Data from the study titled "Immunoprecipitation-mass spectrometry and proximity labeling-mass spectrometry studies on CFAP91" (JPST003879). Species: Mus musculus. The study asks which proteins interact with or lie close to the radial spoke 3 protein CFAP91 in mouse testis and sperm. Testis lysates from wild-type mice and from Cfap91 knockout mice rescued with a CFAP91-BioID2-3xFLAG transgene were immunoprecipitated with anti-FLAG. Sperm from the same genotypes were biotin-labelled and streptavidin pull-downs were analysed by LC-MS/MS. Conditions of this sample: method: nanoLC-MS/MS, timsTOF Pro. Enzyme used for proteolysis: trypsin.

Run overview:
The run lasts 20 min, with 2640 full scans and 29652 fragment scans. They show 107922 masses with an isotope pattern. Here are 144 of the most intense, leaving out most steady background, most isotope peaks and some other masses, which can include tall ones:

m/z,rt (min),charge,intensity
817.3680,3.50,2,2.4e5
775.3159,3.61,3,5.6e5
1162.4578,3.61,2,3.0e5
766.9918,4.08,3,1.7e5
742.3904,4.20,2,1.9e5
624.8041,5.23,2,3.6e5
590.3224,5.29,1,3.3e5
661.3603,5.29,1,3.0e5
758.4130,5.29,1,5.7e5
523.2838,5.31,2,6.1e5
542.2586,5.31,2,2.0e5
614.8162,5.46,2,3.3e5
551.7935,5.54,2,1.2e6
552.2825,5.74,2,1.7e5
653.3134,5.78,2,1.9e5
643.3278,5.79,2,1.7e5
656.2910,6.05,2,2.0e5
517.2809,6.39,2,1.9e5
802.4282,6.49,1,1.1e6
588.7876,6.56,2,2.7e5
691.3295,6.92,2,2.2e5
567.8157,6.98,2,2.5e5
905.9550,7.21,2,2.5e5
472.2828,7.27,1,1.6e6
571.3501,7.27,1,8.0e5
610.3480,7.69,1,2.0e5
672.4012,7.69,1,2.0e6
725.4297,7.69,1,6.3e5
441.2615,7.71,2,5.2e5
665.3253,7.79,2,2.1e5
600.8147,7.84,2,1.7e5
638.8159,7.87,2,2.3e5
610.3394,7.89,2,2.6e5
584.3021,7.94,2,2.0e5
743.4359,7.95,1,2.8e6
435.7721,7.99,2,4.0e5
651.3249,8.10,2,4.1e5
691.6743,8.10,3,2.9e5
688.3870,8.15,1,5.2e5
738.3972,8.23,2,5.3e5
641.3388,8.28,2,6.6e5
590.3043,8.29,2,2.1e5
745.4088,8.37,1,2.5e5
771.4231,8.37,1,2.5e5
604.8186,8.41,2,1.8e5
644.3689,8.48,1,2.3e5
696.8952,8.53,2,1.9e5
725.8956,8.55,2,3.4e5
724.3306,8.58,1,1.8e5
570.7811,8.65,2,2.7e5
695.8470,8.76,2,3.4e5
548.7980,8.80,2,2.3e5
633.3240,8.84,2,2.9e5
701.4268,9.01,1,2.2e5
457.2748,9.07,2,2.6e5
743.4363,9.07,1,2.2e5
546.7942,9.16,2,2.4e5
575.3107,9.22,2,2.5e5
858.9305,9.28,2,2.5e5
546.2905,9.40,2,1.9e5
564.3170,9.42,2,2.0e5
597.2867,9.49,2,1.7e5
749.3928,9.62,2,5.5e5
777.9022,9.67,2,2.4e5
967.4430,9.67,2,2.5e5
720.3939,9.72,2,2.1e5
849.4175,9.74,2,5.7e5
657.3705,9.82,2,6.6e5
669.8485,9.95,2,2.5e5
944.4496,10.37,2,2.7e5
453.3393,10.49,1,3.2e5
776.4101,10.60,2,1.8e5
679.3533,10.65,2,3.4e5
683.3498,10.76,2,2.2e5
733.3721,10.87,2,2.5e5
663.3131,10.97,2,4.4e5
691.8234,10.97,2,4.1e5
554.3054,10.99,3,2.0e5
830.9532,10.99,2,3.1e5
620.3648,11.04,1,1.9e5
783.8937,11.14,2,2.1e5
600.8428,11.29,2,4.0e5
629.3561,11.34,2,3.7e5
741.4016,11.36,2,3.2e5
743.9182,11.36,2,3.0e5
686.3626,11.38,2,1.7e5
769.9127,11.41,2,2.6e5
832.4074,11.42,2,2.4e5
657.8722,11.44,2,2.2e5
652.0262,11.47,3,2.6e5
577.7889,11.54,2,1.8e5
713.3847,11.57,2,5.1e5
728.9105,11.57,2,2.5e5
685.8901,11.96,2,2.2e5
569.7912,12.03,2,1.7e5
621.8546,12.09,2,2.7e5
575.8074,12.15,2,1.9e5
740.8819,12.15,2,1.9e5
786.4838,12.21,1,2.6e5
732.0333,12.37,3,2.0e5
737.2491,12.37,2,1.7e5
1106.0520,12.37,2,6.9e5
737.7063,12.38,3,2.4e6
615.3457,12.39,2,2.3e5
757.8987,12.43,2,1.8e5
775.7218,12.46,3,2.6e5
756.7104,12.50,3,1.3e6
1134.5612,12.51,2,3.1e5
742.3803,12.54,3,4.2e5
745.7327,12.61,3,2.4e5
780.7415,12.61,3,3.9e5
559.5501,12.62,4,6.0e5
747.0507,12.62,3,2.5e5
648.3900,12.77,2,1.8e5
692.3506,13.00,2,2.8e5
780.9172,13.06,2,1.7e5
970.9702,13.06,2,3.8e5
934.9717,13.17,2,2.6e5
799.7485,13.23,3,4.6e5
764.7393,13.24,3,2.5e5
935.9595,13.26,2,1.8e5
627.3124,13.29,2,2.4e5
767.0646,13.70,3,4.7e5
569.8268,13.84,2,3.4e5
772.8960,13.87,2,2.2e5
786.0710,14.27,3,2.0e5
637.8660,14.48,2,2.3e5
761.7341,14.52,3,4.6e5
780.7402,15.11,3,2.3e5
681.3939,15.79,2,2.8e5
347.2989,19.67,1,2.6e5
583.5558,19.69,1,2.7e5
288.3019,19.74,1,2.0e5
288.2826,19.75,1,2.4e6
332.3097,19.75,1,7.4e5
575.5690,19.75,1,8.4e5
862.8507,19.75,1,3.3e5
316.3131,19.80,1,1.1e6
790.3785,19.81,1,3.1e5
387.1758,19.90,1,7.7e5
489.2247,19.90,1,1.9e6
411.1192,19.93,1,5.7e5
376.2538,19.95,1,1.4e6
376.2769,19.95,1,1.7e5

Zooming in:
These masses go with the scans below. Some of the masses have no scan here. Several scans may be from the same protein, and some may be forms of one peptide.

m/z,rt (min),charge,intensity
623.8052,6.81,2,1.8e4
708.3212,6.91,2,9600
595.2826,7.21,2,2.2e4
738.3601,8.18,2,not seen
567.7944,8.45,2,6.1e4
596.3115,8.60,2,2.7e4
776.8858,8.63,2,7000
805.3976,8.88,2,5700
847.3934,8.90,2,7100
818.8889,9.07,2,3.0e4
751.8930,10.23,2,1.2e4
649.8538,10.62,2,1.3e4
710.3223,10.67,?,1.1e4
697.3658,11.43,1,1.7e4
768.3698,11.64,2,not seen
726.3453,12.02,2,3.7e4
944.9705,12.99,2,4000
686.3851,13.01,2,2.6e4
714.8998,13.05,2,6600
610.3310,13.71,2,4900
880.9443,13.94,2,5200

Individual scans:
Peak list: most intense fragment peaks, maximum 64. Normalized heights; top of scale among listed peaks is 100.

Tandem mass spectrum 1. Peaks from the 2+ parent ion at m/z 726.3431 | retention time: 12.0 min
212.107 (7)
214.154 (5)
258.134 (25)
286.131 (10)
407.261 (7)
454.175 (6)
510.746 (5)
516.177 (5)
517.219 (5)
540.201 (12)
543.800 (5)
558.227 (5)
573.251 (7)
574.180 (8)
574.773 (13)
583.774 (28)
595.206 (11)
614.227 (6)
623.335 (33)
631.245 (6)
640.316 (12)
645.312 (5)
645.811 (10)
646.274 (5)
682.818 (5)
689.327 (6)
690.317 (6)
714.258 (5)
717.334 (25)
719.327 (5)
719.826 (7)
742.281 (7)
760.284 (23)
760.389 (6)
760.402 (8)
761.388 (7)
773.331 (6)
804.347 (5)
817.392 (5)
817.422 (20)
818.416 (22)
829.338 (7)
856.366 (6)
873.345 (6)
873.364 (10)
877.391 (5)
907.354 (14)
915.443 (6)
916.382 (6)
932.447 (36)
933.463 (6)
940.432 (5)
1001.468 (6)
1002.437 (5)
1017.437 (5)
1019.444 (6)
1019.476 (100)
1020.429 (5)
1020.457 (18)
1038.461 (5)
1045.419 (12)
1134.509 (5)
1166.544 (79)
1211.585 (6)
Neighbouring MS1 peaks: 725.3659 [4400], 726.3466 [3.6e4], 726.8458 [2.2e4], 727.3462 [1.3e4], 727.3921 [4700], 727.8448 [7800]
Best hit: (cam)-DLFSDGHSEFLK
Confidence in the match: strong
Alternative assignments: D(cam)LFSDGHSEFLK [very weak]
Ions assigned, assuming the first: 407.261 -> y(3)+; 623.335 -> y(5)+; 760.402 -> y(6)+; 817.422 -> y(7)+; 932.447 -> y(8)+; 1019.476 -> y(9)+; 1166.544 -> y(10)+; 583.774 -> y(10)++; 640.316 -> y(11)++; 829.338 -> b(7)+; 916.382 -> b(8)+; 1045.419 -> b(9)+; 1001.468 -> y(9)-H2O+; 1002.437 -> y(9)-NH3+; 574.773 -> y(10)-H2O++; 717.334 -> parent-H2O++

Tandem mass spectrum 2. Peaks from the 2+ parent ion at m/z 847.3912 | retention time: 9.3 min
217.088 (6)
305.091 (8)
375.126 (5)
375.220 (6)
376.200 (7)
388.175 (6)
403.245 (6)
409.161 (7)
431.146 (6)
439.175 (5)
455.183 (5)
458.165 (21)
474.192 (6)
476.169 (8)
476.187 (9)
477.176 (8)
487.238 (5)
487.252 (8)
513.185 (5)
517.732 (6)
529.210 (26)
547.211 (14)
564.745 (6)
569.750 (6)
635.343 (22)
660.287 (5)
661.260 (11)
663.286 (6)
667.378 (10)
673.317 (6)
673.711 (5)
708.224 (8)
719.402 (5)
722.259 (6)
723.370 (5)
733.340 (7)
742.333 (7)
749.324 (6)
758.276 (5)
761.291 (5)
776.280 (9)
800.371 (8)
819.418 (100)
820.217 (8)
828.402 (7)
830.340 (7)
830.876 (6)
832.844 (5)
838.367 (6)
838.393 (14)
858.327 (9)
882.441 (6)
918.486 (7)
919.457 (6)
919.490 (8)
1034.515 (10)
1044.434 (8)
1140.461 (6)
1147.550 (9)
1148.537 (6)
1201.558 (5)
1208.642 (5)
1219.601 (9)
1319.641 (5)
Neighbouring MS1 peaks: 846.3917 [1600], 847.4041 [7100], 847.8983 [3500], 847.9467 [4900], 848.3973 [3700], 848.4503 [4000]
Best hit: (cam)-MDATANDVPSPYEVK
Confidence in the match: weak
Alternative assignments: M(cam)DATANDVPSPYEVK [very weak]; MD(cam)ATANDVPSPYEVK [very weak]
Ions assigned, assuming the first: 375.220 -> y(3)+; 635.343 -> y(5)+; 819.418 -> y(7)+; 918.486 -> y(8)+; 1147.550 -> y(10)+; 1319.641 -> y(12)+; 375.126 -> b(3)+; 476.187 -> b(4)+; 547.211 -> b(5)+; 661.260 -> b(6)+; 776.280 -> b(7)+; 1201.558 -> y(11)-NH3+; 458.165 -> b(4)-H2O+; 529.210 -> b(5)-H2O+; 758.276 -> b(7)-H2O+; 858.327 -> b(8)-NH3+; 838.393 -> parent-H2O++; 673.317 -> PSPYEV internal; 919.490 -> y(8)+ M+1

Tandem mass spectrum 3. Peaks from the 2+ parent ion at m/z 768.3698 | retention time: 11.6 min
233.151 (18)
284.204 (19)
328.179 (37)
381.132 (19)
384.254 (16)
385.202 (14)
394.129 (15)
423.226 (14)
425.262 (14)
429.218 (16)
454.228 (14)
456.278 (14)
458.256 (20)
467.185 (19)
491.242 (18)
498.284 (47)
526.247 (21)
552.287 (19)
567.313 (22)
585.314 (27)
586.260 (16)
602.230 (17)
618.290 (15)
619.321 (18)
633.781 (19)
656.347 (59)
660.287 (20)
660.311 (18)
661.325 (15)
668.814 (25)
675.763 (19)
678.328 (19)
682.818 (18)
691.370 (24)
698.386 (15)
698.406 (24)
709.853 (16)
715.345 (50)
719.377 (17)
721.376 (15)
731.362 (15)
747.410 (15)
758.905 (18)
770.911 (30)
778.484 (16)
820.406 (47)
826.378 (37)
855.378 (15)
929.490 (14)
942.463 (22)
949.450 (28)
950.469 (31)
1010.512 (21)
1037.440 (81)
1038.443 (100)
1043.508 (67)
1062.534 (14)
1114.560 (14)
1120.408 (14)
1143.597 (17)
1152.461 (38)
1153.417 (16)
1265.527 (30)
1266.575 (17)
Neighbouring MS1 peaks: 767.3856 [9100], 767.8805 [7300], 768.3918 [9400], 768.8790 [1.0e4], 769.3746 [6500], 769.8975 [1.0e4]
Best hit: AVVLDPSNGFNMDR isolated at M+1
Confidence in the match: weak
Alternative assignments: none
Ions assigned: 1037.440 -> y(9)+; 1152.461 -> y(10)+; 1265.527 -> y(11)+; 682.818 -> y(12)++; 498.284 -> b(5)+; 1114.560 -> b(11)+; 1038.443 -> y(9)+ M+1

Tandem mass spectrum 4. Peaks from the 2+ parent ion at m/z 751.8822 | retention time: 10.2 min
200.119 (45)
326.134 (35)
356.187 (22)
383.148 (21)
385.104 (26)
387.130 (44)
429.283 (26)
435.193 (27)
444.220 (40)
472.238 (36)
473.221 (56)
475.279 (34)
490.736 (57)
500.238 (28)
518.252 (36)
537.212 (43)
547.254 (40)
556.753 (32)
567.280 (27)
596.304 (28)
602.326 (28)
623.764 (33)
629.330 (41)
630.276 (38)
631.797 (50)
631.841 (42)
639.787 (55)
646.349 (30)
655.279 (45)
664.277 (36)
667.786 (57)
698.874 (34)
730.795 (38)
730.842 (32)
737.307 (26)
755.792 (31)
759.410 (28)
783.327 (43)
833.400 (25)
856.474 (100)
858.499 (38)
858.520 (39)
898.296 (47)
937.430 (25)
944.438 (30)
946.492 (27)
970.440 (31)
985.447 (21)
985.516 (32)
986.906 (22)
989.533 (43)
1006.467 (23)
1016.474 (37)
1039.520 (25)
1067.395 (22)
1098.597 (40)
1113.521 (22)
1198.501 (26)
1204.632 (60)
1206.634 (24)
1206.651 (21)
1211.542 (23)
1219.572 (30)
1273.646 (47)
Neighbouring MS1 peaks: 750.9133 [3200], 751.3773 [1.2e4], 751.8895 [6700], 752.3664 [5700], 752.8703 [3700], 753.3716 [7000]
Best hit: ETSSIEPLISDSPK
Confidence in the match: strong
Alternative assignments: none
Ions assigned: 646.349 -> y(6)+; 759.410 -> y(7)+; 856.474 -> y(8)+; 985.516 -> y(9)+; 1098.597 -> y(10)+; 518.252 -> b(5)+; 500.238 -> b(5)-H2O+; 1039.520 -> b(10)-H2O+

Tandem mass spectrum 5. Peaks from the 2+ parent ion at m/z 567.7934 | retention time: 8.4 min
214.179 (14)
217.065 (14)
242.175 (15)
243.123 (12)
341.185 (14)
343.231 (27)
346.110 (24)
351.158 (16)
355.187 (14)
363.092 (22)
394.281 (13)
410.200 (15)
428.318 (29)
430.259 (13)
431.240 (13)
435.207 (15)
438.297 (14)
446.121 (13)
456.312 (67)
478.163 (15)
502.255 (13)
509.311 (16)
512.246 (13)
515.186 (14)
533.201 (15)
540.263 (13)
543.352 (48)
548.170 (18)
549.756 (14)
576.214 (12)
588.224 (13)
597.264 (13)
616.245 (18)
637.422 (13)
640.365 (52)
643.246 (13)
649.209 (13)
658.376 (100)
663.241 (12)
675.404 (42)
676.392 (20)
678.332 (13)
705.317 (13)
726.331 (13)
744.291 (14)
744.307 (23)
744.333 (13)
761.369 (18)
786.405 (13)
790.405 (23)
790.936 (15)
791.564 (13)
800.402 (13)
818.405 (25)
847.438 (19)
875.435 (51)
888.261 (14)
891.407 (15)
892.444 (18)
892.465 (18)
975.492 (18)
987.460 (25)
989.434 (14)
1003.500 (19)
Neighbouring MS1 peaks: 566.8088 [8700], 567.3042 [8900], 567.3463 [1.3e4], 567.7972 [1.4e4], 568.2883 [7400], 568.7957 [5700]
Best hit: KITISDC(cam)GQL
Confidence in the match: very strong
Alternative assignments: none
Ions assigned: 343.231 -> b(3)+; 456.312 -> b(4)+; 543.352 -> b(5)+; 658.376 -> b(6)+; 818.405 -> b(7)+; 875.435 -> b(8)+; 1003.500 -> b(9)+; 502.255 -> b(9)++; 640.365 -> b(6)-H2O+; 800.402 -> b(7)-H2O+; 847.438 -> a(8)+; 975.492 -> a(9)+

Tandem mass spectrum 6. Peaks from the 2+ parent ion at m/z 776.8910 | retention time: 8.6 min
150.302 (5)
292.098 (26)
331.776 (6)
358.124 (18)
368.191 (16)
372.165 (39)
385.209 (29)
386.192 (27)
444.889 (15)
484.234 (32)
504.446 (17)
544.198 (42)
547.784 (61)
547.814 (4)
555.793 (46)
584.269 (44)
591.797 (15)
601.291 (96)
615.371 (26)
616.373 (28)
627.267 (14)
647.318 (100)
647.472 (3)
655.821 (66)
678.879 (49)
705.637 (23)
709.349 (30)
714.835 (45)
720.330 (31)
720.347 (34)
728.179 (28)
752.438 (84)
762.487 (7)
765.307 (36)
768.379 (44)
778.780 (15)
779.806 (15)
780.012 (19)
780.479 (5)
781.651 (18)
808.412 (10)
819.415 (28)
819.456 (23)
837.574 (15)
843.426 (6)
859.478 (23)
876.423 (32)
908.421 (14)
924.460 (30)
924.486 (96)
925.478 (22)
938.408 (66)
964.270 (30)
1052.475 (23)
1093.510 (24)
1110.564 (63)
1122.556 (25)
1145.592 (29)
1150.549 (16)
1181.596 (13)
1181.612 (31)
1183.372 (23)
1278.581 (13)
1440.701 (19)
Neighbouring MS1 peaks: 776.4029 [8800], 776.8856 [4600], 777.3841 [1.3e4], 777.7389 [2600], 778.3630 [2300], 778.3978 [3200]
Best hit: LEEAWGDHLVQQK
Confidence in the match: very strong
Alternative assignments: none
Ions assigned: 615.371 -> y(5)+; 752.438 -> y(6)+; 924.486 -> y(8)+; 1110.564 -> y(9)+; 555.793 -> y(9)++; 1181.612 -> y(10)+; 655.821 -> y(11)++; 720.347 -> y(12)++; 938.408 -> b(8)+; 1150.549 -> b(10)+; 647.318 -> y(11)-NH3++; 1122.556 -> a(10)+; 768.379 -> parent-NH3++

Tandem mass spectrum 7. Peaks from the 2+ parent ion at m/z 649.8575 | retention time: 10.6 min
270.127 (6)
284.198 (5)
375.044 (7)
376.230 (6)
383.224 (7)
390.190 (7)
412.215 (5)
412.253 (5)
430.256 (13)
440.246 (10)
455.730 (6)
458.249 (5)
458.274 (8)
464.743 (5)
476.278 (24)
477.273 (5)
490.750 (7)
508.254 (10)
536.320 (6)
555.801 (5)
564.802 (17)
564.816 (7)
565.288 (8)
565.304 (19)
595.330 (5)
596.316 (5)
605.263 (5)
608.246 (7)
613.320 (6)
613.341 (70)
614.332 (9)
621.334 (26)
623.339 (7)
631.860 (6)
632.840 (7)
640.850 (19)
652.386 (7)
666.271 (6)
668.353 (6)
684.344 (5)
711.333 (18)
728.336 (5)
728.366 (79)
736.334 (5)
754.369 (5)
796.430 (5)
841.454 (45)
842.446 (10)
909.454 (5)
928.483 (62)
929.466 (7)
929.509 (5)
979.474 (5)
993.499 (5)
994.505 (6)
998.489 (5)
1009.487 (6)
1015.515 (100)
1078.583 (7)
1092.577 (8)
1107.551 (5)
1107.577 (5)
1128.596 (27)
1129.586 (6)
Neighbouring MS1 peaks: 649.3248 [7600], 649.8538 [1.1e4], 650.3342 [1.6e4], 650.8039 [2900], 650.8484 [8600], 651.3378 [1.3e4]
Best hit: GLLSSLDHTSIR
Confidence in the match: very strong
Alternative assignments: none
Ions assigned: 476.278 -> y(4)+; 613.341 -> y(5)+; 728.366 -> y(6)+; 841.454 -> y(7)+; 928.483 -> y(8)+; 464.743 -> y(8)++; 1015.515 -> y(9)+; 508.254 -> y(9)++; 1128.596 -> y(10)+; 564.802 -> y(10)++; 621.334 -> y(11)++; 284.198 -> b(3)+; 412.215 -> b(8)++; 458.274 -> y(4)-H2O+; 595.330 -> y(5)-H2O+; 596.316 -> y(5)-NH3+; 711.333 -> y(6)-NH3+; 998.489 -> y(9)-NH3+; 555.801 -> y(10)-H2O++; 440.246 -> b(5)-H2O+; 668.353 -> b(7)-H2O+; 993.499 -> b(10)-H2O+; 640.850 -> parent-H2O++; 565.304 -> y(10)++ M+1; 994.505 -> b(10)-H2O+ M+1

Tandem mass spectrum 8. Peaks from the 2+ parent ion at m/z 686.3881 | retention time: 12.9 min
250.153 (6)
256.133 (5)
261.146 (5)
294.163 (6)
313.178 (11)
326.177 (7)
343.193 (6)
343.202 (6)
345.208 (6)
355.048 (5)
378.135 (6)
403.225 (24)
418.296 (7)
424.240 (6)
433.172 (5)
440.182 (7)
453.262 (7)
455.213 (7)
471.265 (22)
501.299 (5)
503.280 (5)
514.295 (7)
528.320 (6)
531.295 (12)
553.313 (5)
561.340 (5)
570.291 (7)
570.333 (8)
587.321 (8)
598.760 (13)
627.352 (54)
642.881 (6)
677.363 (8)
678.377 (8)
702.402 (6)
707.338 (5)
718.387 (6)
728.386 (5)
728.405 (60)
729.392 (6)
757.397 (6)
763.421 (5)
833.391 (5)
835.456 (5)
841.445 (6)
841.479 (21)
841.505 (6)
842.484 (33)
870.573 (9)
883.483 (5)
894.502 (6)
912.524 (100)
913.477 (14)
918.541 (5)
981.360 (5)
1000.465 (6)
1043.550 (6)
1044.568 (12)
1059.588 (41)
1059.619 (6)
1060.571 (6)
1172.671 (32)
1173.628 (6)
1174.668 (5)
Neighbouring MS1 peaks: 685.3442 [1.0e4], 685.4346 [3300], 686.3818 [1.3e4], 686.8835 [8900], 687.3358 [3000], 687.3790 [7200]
Best hit: AQLFALTGVQPAR
Confidence in the match: very strong
Alternative assignments: none
Ions assigned: 343.202 -> y(3)+; 471.265 -> y(4)+; 570.333 -> y(5)+; 627.352 -> y(6)+; 728.405 -> y(7)+; 841.479 -> y(8)+; 912.524 -> y(9)+; 1059.588 -> y(10)+; 1172.671 -> y(11)+; 531.295 -> b(5)+; 326.177 -> y(3)-NH3+; 553.313 -> y(5)-NH3+; 894.502 -> y(9)-H2O+; 728.386 -> b(7)-NH3+; 883.483 -> b(9)-H2O+; 343.193 -> ALTG internal

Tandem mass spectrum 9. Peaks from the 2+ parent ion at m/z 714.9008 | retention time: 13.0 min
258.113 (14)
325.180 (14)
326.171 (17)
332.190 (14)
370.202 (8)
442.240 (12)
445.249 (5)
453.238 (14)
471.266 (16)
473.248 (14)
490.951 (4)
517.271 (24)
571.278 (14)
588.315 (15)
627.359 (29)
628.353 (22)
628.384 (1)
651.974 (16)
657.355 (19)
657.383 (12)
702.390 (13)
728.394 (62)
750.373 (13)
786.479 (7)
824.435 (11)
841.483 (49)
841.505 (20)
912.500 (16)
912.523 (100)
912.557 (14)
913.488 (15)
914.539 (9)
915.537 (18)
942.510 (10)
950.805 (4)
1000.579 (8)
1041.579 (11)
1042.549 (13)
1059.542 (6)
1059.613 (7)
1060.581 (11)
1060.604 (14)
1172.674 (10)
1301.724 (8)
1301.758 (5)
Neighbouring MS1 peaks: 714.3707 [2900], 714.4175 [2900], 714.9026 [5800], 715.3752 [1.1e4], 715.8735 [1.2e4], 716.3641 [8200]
Compared with scan 8, the neutral mass is about 57.03 Da heavier. Shared peaks include that scan's y(4)+, y(6)+, y(7)+, y(8)+, y(9)+ and y(11)+. Moved by the same mass: that scan's b(5)+ to 588.315.
Best hit: (cam)-AQLFALTGVQPAR
Confidence in the match: moderate
Alternative assignments: none
Ions assigned: 471.266 -> y(4)+; 627.359 -> y(6)+; 728.394 -> y(7)+; 841.483 -> y(8)+; 912.523 -> y(9)+; 1059.613 -> y(10)+; 1172.674 -> y(11)+; 370.202 -> b(3)+; 517.271 -> b(4)+; 588.315 -> b(5)+; 1041.579 -> y(10)-H2O+; 1042.549 -> y(10)-NH3+; 571.278 -> b(5)-NH3+

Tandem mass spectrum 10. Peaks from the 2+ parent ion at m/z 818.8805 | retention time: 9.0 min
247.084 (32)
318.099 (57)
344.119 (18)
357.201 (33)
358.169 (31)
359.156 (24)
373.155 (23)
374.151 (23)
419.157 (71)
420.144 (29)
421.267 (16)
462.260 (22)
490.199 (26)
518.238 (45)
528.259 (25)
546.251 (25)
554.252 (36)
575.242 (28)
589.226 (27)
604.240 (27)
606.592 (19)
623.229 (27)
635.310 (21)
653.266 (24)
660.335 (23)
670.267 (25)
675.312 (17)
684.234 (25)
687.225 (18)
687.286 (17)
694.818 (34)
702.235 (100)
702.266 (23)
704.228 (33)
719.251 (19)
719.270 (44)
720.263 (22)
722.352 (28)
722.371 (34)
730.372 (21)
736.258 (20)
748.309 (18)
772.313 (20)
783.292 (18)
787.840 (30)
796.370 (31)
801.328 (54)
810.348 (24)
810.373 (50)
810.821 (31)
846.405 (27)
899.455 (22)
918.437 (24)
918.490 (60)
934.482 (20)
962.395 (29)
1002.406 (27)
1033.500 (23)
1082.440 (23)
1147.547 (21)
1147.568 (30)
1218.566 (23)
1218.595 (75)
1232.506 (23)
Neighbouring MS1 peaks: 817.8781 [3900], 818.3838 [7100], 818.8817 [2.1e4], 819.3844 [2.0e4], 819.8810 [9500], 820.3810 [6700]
Best hit: MDATANDVPSPYEVK
Confidence in the match: very strong
Alternative assignments: none
Ions assigned: 722.371 -> y(6)+; 918.490 -> y(8)+; 1033.500 -> y(9)+; 1147.568 -> y(10)+; 1218.595 -> y(11)+; 660.335 -> y(12)++; 419.157 -> b(4)+; 490.199 -> b(5)+; 604.240 -> b(6)+; 719.270 -> b(7)+; 1002.406 -> b(10)+; 702.235 -> b(7)-NH3+; 1082.440 -> b(11)-NH3+; 810.373 -> parent-NH3++; 358.169 -> ATAN internal; 359.156 -> DATA internal

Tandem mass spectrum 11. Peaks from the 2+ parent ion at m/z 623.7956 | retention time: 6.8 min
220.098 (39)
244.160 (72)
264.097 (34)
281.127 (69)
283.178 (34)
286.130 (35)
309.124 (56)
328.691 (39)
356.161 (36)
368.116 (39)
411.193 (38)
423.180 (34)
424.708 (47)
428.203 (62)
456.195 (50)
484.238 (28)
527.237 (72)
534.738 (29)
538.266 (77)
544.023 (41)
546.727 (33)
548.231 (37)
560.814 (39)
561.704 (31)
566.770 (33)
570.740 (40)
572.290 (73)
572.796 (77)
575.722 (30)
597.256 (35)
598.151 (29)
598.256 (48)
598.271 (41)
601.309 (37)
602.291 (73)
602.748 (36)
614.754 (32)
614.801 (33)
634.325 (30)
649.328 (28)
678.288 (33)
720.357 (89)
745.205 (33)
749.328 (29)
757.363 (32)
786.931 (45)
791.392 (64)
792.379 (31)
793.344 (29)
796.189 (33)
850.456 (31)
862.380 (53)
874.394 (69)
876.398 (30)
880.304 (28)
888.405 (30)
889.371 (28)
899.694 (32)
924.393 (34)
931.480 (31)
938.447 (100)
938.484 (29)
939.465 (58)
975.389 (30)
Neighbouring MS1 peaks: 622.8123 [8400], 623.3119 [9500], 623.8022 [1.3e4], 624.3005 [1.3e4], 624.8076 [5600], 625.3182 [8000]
Best hit: (cam)-GGHFAAFEEPK
Confidence in the match: strong
Alternative assignments: none
Ions assigned: 649.328 -> y(5)+; 720.357 -> y(6)+; 791.392 -> y(7)+; 938.447 -> y(8)+; 538.266 -> y(9)++; 566.770 -> y(10)++; 456.195 -> b(4)+; 527.237 -> b(5)+; 598.271 -> b(6)+; 874.394 -> b(8)+; 484.238 -> y(4)-H2O+; 428.203 -> a(4)+; 614.801 -> parent-H2O++

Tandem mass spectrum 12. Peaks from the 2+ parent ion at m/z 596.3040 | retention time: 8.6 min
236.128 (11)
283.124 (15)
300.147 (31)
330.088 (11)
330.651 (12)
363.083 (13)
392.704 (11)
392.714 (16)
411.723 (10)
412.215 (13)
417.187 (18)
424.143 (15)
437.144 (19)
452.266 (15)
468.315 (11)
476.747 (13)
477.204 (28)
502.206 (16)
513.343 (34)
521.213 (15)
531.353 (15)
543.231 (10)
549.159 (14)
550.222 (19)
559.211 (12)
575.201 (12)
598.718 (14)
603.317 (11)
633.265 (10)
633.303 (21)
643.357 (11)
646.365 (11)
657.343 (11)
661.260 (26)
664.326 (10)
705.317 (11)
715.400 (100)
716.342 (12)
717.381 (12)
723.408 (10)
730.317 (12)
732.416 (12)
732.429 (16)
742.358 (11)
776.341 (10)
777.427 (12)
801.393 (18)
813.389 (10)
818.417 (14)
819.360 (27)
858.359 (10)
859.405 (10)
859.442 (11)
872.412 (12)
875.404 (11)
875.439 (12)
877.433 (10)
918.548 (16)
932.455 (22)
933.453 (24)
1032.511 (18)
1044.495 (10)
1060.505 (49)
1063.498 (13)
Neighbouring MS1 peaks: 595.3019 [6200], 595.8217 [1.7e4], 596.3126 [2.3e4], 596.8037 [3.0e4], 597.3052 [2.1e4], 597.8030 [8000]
Best hit: (cam)-KITISDC(cam)GQL
Confidence in the match: weak
Alternative assignments: none
Ions assigned: 477.204 -> y(4)+; 513.343 -> b(4)+; 715.400 -> b(6)+; 875.439 -> b(7)+; 932.455 -> b(8)+; 1060.505 -> b(9)+; 661.260 -> y(6)-H2O+; 875.404 -> y(8)-H2O+; 1032.511 -> a(9)+; 933.453 -> b(8)+ M+1

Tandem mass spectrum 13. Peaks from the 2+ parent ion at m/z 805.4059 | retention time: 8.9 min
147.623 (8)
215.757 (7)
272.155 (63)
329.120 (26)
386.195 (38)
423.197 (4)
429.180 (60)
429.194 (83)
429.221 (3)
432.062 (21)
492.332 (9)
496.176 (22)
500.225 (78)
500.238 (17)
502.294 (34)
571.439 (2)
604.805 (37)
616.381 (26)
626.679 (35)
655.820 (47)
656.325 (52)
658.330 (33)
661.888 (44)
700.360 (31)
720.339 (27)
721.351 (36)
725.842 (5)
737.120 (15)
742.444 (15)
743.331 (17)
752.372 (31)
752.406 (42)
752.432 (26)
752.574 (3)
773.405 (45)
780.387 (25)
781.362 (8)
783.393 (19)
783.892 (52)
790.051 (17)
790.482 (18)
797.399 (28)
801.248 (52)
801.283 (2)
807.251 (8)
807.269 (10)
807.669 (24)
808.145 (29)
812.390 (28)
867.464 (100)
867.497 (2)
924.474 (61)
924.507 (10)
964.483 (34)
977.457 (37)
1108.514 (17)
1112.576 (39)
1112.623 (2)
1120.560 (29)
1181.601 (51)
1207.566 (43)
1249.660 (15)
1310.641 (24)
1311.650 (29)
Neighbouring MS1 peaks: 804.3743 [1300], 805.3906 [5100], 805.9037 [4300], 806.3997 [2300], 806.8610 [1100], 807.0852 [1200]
Against scan 6, this peptide measures about 57.03 Da heavier. Shared peaks include scan 6's y(6)+, y(8)+, y(10)+, y(11)++ and y(12)++. Shifted by that mass: scan 6's b(10)+ to 1207.566.
Best hit: (cam)-LEEAWGDHLVQQK
Confidence in the match: strong
Alternative assignments: none
Ions assigned: 502.294 -> y(4)+; 752.432 -> y(6)+; 867.464 -> y(7)+; 924.474 -> y(8)+; 1181.601 -> y(10)+; 1310.641 -> y(11)+; 655.820 -> y(11)++; 720.339 -> y(12)++; 429.194 -> b(3)+; 500.238 -> b(4)+; 743.331 -> b(6)+; 1108.514 -> b(9)+; 1207.566 -> b(10)+; 386.195 -> y(3)-NH3+; 272.155 -> a(2)+; 423.197 -> GDHL internal; 656.325 -> y(11)++ M+1; 1311.650 -> y(11)+ M+1

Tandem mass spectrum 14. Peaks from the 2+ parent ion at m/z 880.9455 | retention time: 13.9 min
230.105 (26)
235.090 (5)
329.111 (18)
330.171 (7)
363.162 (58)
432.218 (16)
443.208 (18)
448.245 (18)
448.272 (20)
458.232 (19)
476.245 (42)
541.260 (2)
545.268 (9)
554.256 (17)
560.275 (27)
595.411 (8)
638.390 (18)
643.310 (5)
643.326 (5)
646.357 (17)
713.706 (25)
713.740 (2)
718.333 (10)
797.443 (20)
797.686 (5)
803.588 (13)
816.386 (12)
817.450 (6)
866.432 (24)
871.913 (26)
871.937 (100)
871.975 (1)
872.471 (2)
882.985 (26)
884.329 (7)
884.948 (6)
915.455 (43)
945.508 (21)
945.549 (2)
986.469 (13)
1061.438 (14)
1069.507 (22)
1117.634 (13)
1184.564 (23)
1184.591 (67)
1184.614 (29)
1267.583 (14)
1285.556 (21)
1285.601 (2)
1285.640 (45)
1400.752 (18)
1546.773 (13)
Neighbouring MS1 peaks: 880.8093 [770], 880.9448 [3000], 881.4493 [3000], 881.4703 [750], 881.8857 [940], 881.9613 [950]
Best hit: QSFITPTAVVYTYDR
Confidence in the match: strong
Alternative assignments: none
Ions assigned: 554.256 -> y(4)+; 816.386 -> y(6)+; 915.455 -> y(7)+; 458.232 -> y(7)++; 1184.591 -> y(10)+; 1285.640 -> y(11)+; 643.326 -> y(11)++; 363.162 -> b(3)+; 476.245 -> b(4)+; 945.508 -> b(9)+; 560.275 -> b(5)-NH3+; 871.937 -> parent-H2O++

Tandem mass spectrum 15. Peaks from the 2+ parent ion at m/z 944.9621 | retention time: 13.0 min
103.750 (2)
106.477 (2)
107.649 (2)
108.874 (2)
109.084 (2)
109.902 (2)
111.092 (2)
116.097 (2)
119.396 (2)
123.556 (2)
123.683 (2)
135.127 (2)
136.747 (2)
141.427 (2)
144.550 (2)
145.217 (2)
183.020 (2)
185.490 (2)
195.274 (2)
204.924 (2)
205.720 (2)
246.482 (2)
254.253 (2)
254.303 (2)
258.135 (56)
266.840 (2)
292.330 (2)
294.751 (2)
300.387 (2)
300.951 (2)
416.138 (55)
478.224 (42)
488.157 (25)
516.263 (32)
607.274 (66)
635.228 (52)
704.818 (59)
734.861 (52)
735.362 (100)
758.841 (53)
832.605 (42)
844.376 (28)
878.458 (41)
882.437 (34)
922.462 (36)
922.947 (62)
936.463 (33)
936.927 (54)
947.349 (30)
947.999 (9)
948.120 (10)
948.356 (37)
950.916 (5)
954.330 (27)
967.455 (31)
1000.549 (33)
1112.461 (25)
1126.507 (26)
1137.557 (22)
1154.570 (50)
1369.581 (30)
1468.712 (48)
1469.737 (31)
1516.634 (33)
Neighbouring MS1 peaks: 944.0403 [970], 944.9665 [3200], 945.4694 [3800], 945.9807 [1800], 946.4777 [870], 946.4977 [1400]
Best hit: (cam)-SIYGEKFEDENFILK
Confidence in the match: moderate
Alternative assignments: none
Ions assigned: 878.458 -> y(7)+; 1154.570 -> y(9)+; 1468.712 -> y(12)+; 734.861 -> y(12)++; 478.224 -> b(4)+; 607.274 -> b(5)+; 735.362 -> b(6)+; 882.437 -> b(7)+; 1126.507 -> b(9)+; 1369.581 -> b(11)+; 1516.634 -> b(12)+; 758.841 -> b(12)++; 1137.557 -> y(9)-NH3+; 936.463 -> parent-NH3++; 488.157 -> EDEN internal

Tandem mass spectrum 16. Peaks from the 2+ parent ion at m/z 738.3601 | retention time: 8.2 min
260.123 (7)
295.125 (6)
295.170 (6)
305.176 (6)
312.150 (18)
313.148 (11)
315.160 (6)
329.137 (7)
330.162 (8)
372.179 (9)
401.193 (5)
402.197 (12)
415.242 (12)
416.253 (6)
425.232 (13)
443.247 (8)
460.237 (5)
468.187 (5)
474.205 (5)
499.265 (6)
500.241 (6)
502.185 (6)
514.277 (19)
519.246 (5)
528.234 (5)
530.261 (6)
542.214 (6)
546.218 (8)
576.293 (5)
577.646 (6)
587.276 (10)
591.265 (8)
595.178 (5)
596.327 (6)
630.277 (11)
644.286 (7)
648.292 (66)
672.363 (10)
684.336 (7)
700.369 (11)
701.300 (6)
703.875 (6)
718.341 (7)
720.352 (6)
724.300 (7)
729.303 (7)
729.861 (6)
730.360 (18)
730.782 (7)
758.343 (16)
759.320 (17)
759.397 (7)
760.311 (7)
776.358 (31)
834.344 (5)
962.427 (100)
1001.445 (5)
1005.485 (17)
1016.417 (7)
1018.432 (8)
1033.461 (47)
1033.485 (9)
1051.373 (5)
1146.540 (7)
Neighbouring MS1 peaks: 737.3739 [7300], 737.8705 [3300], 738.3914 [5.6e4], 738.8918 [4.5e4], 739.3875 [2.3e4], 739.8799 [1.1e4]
Best hit: LSEIAWQGSGGNEK
Confidence in the match: strong
Alternative assignments: none
Ions assigned: 591.265 -> y(6)+; 648.292 -> y(7)+; 776.358 -> y(8)+; 962.427 -> y(9)+; 1033.461 -> y(10)+; 1146.540 -> y(11)+; 330.162 -> b(3)+; 443.247 -> b(4)+; 514.277 -> b(5)+; 700.369 -> b(6)+; 372.179 -> y(3)-H2O+; 630.277 -> y(7)-H2O+; 758.343 -> y(8)-H2O+; 759.320 -> y(8)-NH3+; 1016.417 -> y(10)-NH3+; 312.150 -> b(3)-H2O+; 425.232 -> b(4)-H2O+; 672.363 -> a(6)+; 729.861 -> parent-NH3++; 499.265 -> IAWQ internal

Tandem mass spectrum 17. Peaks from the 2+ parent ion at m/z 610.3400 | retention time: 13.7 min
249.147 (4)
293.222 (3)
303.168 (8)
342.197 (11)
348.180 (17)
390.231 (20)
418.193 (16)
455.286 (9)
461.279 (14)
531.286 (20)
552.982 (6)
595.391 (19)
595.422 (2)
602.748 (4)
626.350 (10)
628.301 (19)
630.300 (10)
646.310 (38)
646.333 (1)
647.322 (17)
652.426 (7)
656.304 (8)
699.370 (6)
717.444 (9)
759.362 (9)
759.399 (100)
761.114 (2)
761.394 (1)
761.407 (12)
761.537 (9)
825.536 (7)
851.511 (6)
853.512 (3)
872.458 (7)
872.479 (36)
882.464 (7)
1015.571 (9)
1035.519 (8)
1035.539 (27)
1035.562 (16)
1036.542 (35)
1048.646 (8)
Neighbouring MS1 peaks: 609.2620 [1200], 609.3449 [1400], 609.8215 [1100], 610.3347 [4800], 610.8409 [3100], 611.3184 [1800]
Best hit: AIYILDLQDR
Confidence in the match: very strong
Alternative assignments: none
Ions assigned: 531.286 -> y(4)+; 646.310 -> y(5)+; 759.399 -> y(6)+; 872.479 -> y(7)+; 1035.539 -> y(8)+; 461.279 -> b(4)+; 628.301 -> y(5)-H2O+; 455.286 -> ILDL internal; 1036.542 -> y(8)+ M+1

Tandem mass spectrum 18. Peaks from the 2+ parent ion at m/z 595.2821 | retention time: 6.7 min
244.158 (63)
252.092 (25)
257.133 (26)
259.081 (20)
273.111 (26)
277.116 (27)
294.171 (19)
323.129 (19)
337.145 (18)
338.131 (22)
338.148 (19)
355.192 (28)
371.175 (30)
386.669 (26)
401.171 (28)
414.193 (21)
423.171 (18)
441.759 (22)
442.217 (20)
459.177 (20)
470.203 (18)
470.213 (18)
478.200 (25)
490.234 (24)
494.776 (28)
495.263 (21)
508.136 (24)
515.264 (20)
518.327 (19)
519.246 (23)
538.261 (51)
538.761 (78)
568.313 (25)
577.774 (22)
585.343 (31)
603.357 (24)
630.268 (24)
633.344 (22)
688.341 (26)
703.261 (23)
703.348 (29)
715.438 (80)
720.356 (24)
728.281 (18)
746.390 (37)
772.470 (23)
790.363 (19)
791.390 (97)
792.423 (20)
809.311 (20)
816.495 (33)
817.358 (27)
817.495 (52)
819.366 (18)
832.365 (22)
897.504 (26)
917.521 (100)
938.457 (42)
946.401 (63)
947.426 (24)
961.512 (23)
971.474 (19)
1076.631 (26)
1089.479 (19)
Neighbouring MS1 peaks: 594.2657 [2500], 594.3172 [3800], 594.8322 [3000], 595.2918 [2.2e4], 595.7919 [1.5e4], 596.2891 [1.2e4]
Relative to scan 11, the neutral mass is about 57.03 Da lighter. Recurring here: scan 11's y(6)+, y(7)+, y(8)+ and y(9)++. Moved by the same mass: scan 11's b(5)+ to 470.213, b(8)+ to 817.358.
Best hit: GGHFAAFEEPK
Confidence in the match: very strong
Alternative assignments: none
Ions assigned: 720.356 -> y(6)+; 791.390 -> y(7)+; 938.457 -> y(8)+; 538.261 -> y(9)++; 470.213 -> b(5)+; 817.358 -> b(8)+; 946.401 -> b(9)+; 355.192 -> y(3)-H2O+; 442.217 -> a(5)+

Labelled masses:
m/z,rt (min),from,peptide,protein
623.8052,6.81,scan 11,(cam)-GGHFAAFEEPK,Ephx1
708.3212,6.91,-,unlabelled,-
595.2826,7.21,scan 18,GGHFAAFEEPK,Ephx1
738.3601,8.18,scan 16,LSEIAWQGSGGNEK,Ift172
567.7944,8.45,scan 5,KITISDC(cam)GQL,Ppia
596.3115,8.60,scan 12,(cam)-KITISDC(cam)GQL (only a guess),"Ppia, if the peptide is right"
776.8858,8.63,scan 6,LEEAWGDHLVQQK,Ift172
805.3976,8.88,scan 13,(cam)-LEEAWGDHLVQQK,Ift172
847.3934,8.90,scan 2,(cam)-MDATANDVPSPYEVK (uncertain),"Pdia3, if the peptide is right"
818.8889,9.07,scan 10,MDATANDVPSPYEVK,Pdia3
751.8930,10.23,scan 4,ETSSIEPLISDSPK,Kif9
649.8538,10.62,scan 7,GLLSSLDHTSIR,Cyc1
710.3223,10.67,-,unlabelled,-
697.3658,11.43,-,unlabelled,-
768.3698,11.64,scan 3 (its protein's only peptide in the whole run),AVVLDPSNGFNMDR isolated at M+1 (uncertain),"Cfap206, if the peptide is right (rests on one peptide)"
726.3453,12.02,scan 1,(cam)-DLFSDGHSEFLK (site uncertain),Pdia3
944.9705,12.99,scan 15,(cam)-SIYGEKFEDENFILK (uncertain),"Ppia, if the peptide is right"
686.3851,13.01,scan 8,AQLFALTGVQPAR,Usp14
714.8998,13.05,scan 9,(cam)-AQLFALTGVQPAR (uncertain),"Usp14, if the peptide is right"
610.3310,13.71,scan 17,AIYILDLQDR,Ift172
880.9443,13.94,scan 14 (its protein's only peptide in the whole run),QSFITPTAVVYTYDR,Adam5 (rests on one peptide)

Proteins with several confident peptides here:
- Scans 1 and 10: 2 peptides of Protein disulfide-isomerase A3 (Pdia3, P27773). These scans cover residues 162-173 and 434-448 of its 505 residues. Scan 2 may belong here too.
- Scans 6, 13, 16 and 17: 3 peptides of Intraflagellar transport protein 172 homolog (Ift172, Q6VH22). These scans cover residues 387-400, 856-868 and 899-908 of its 1749 residues.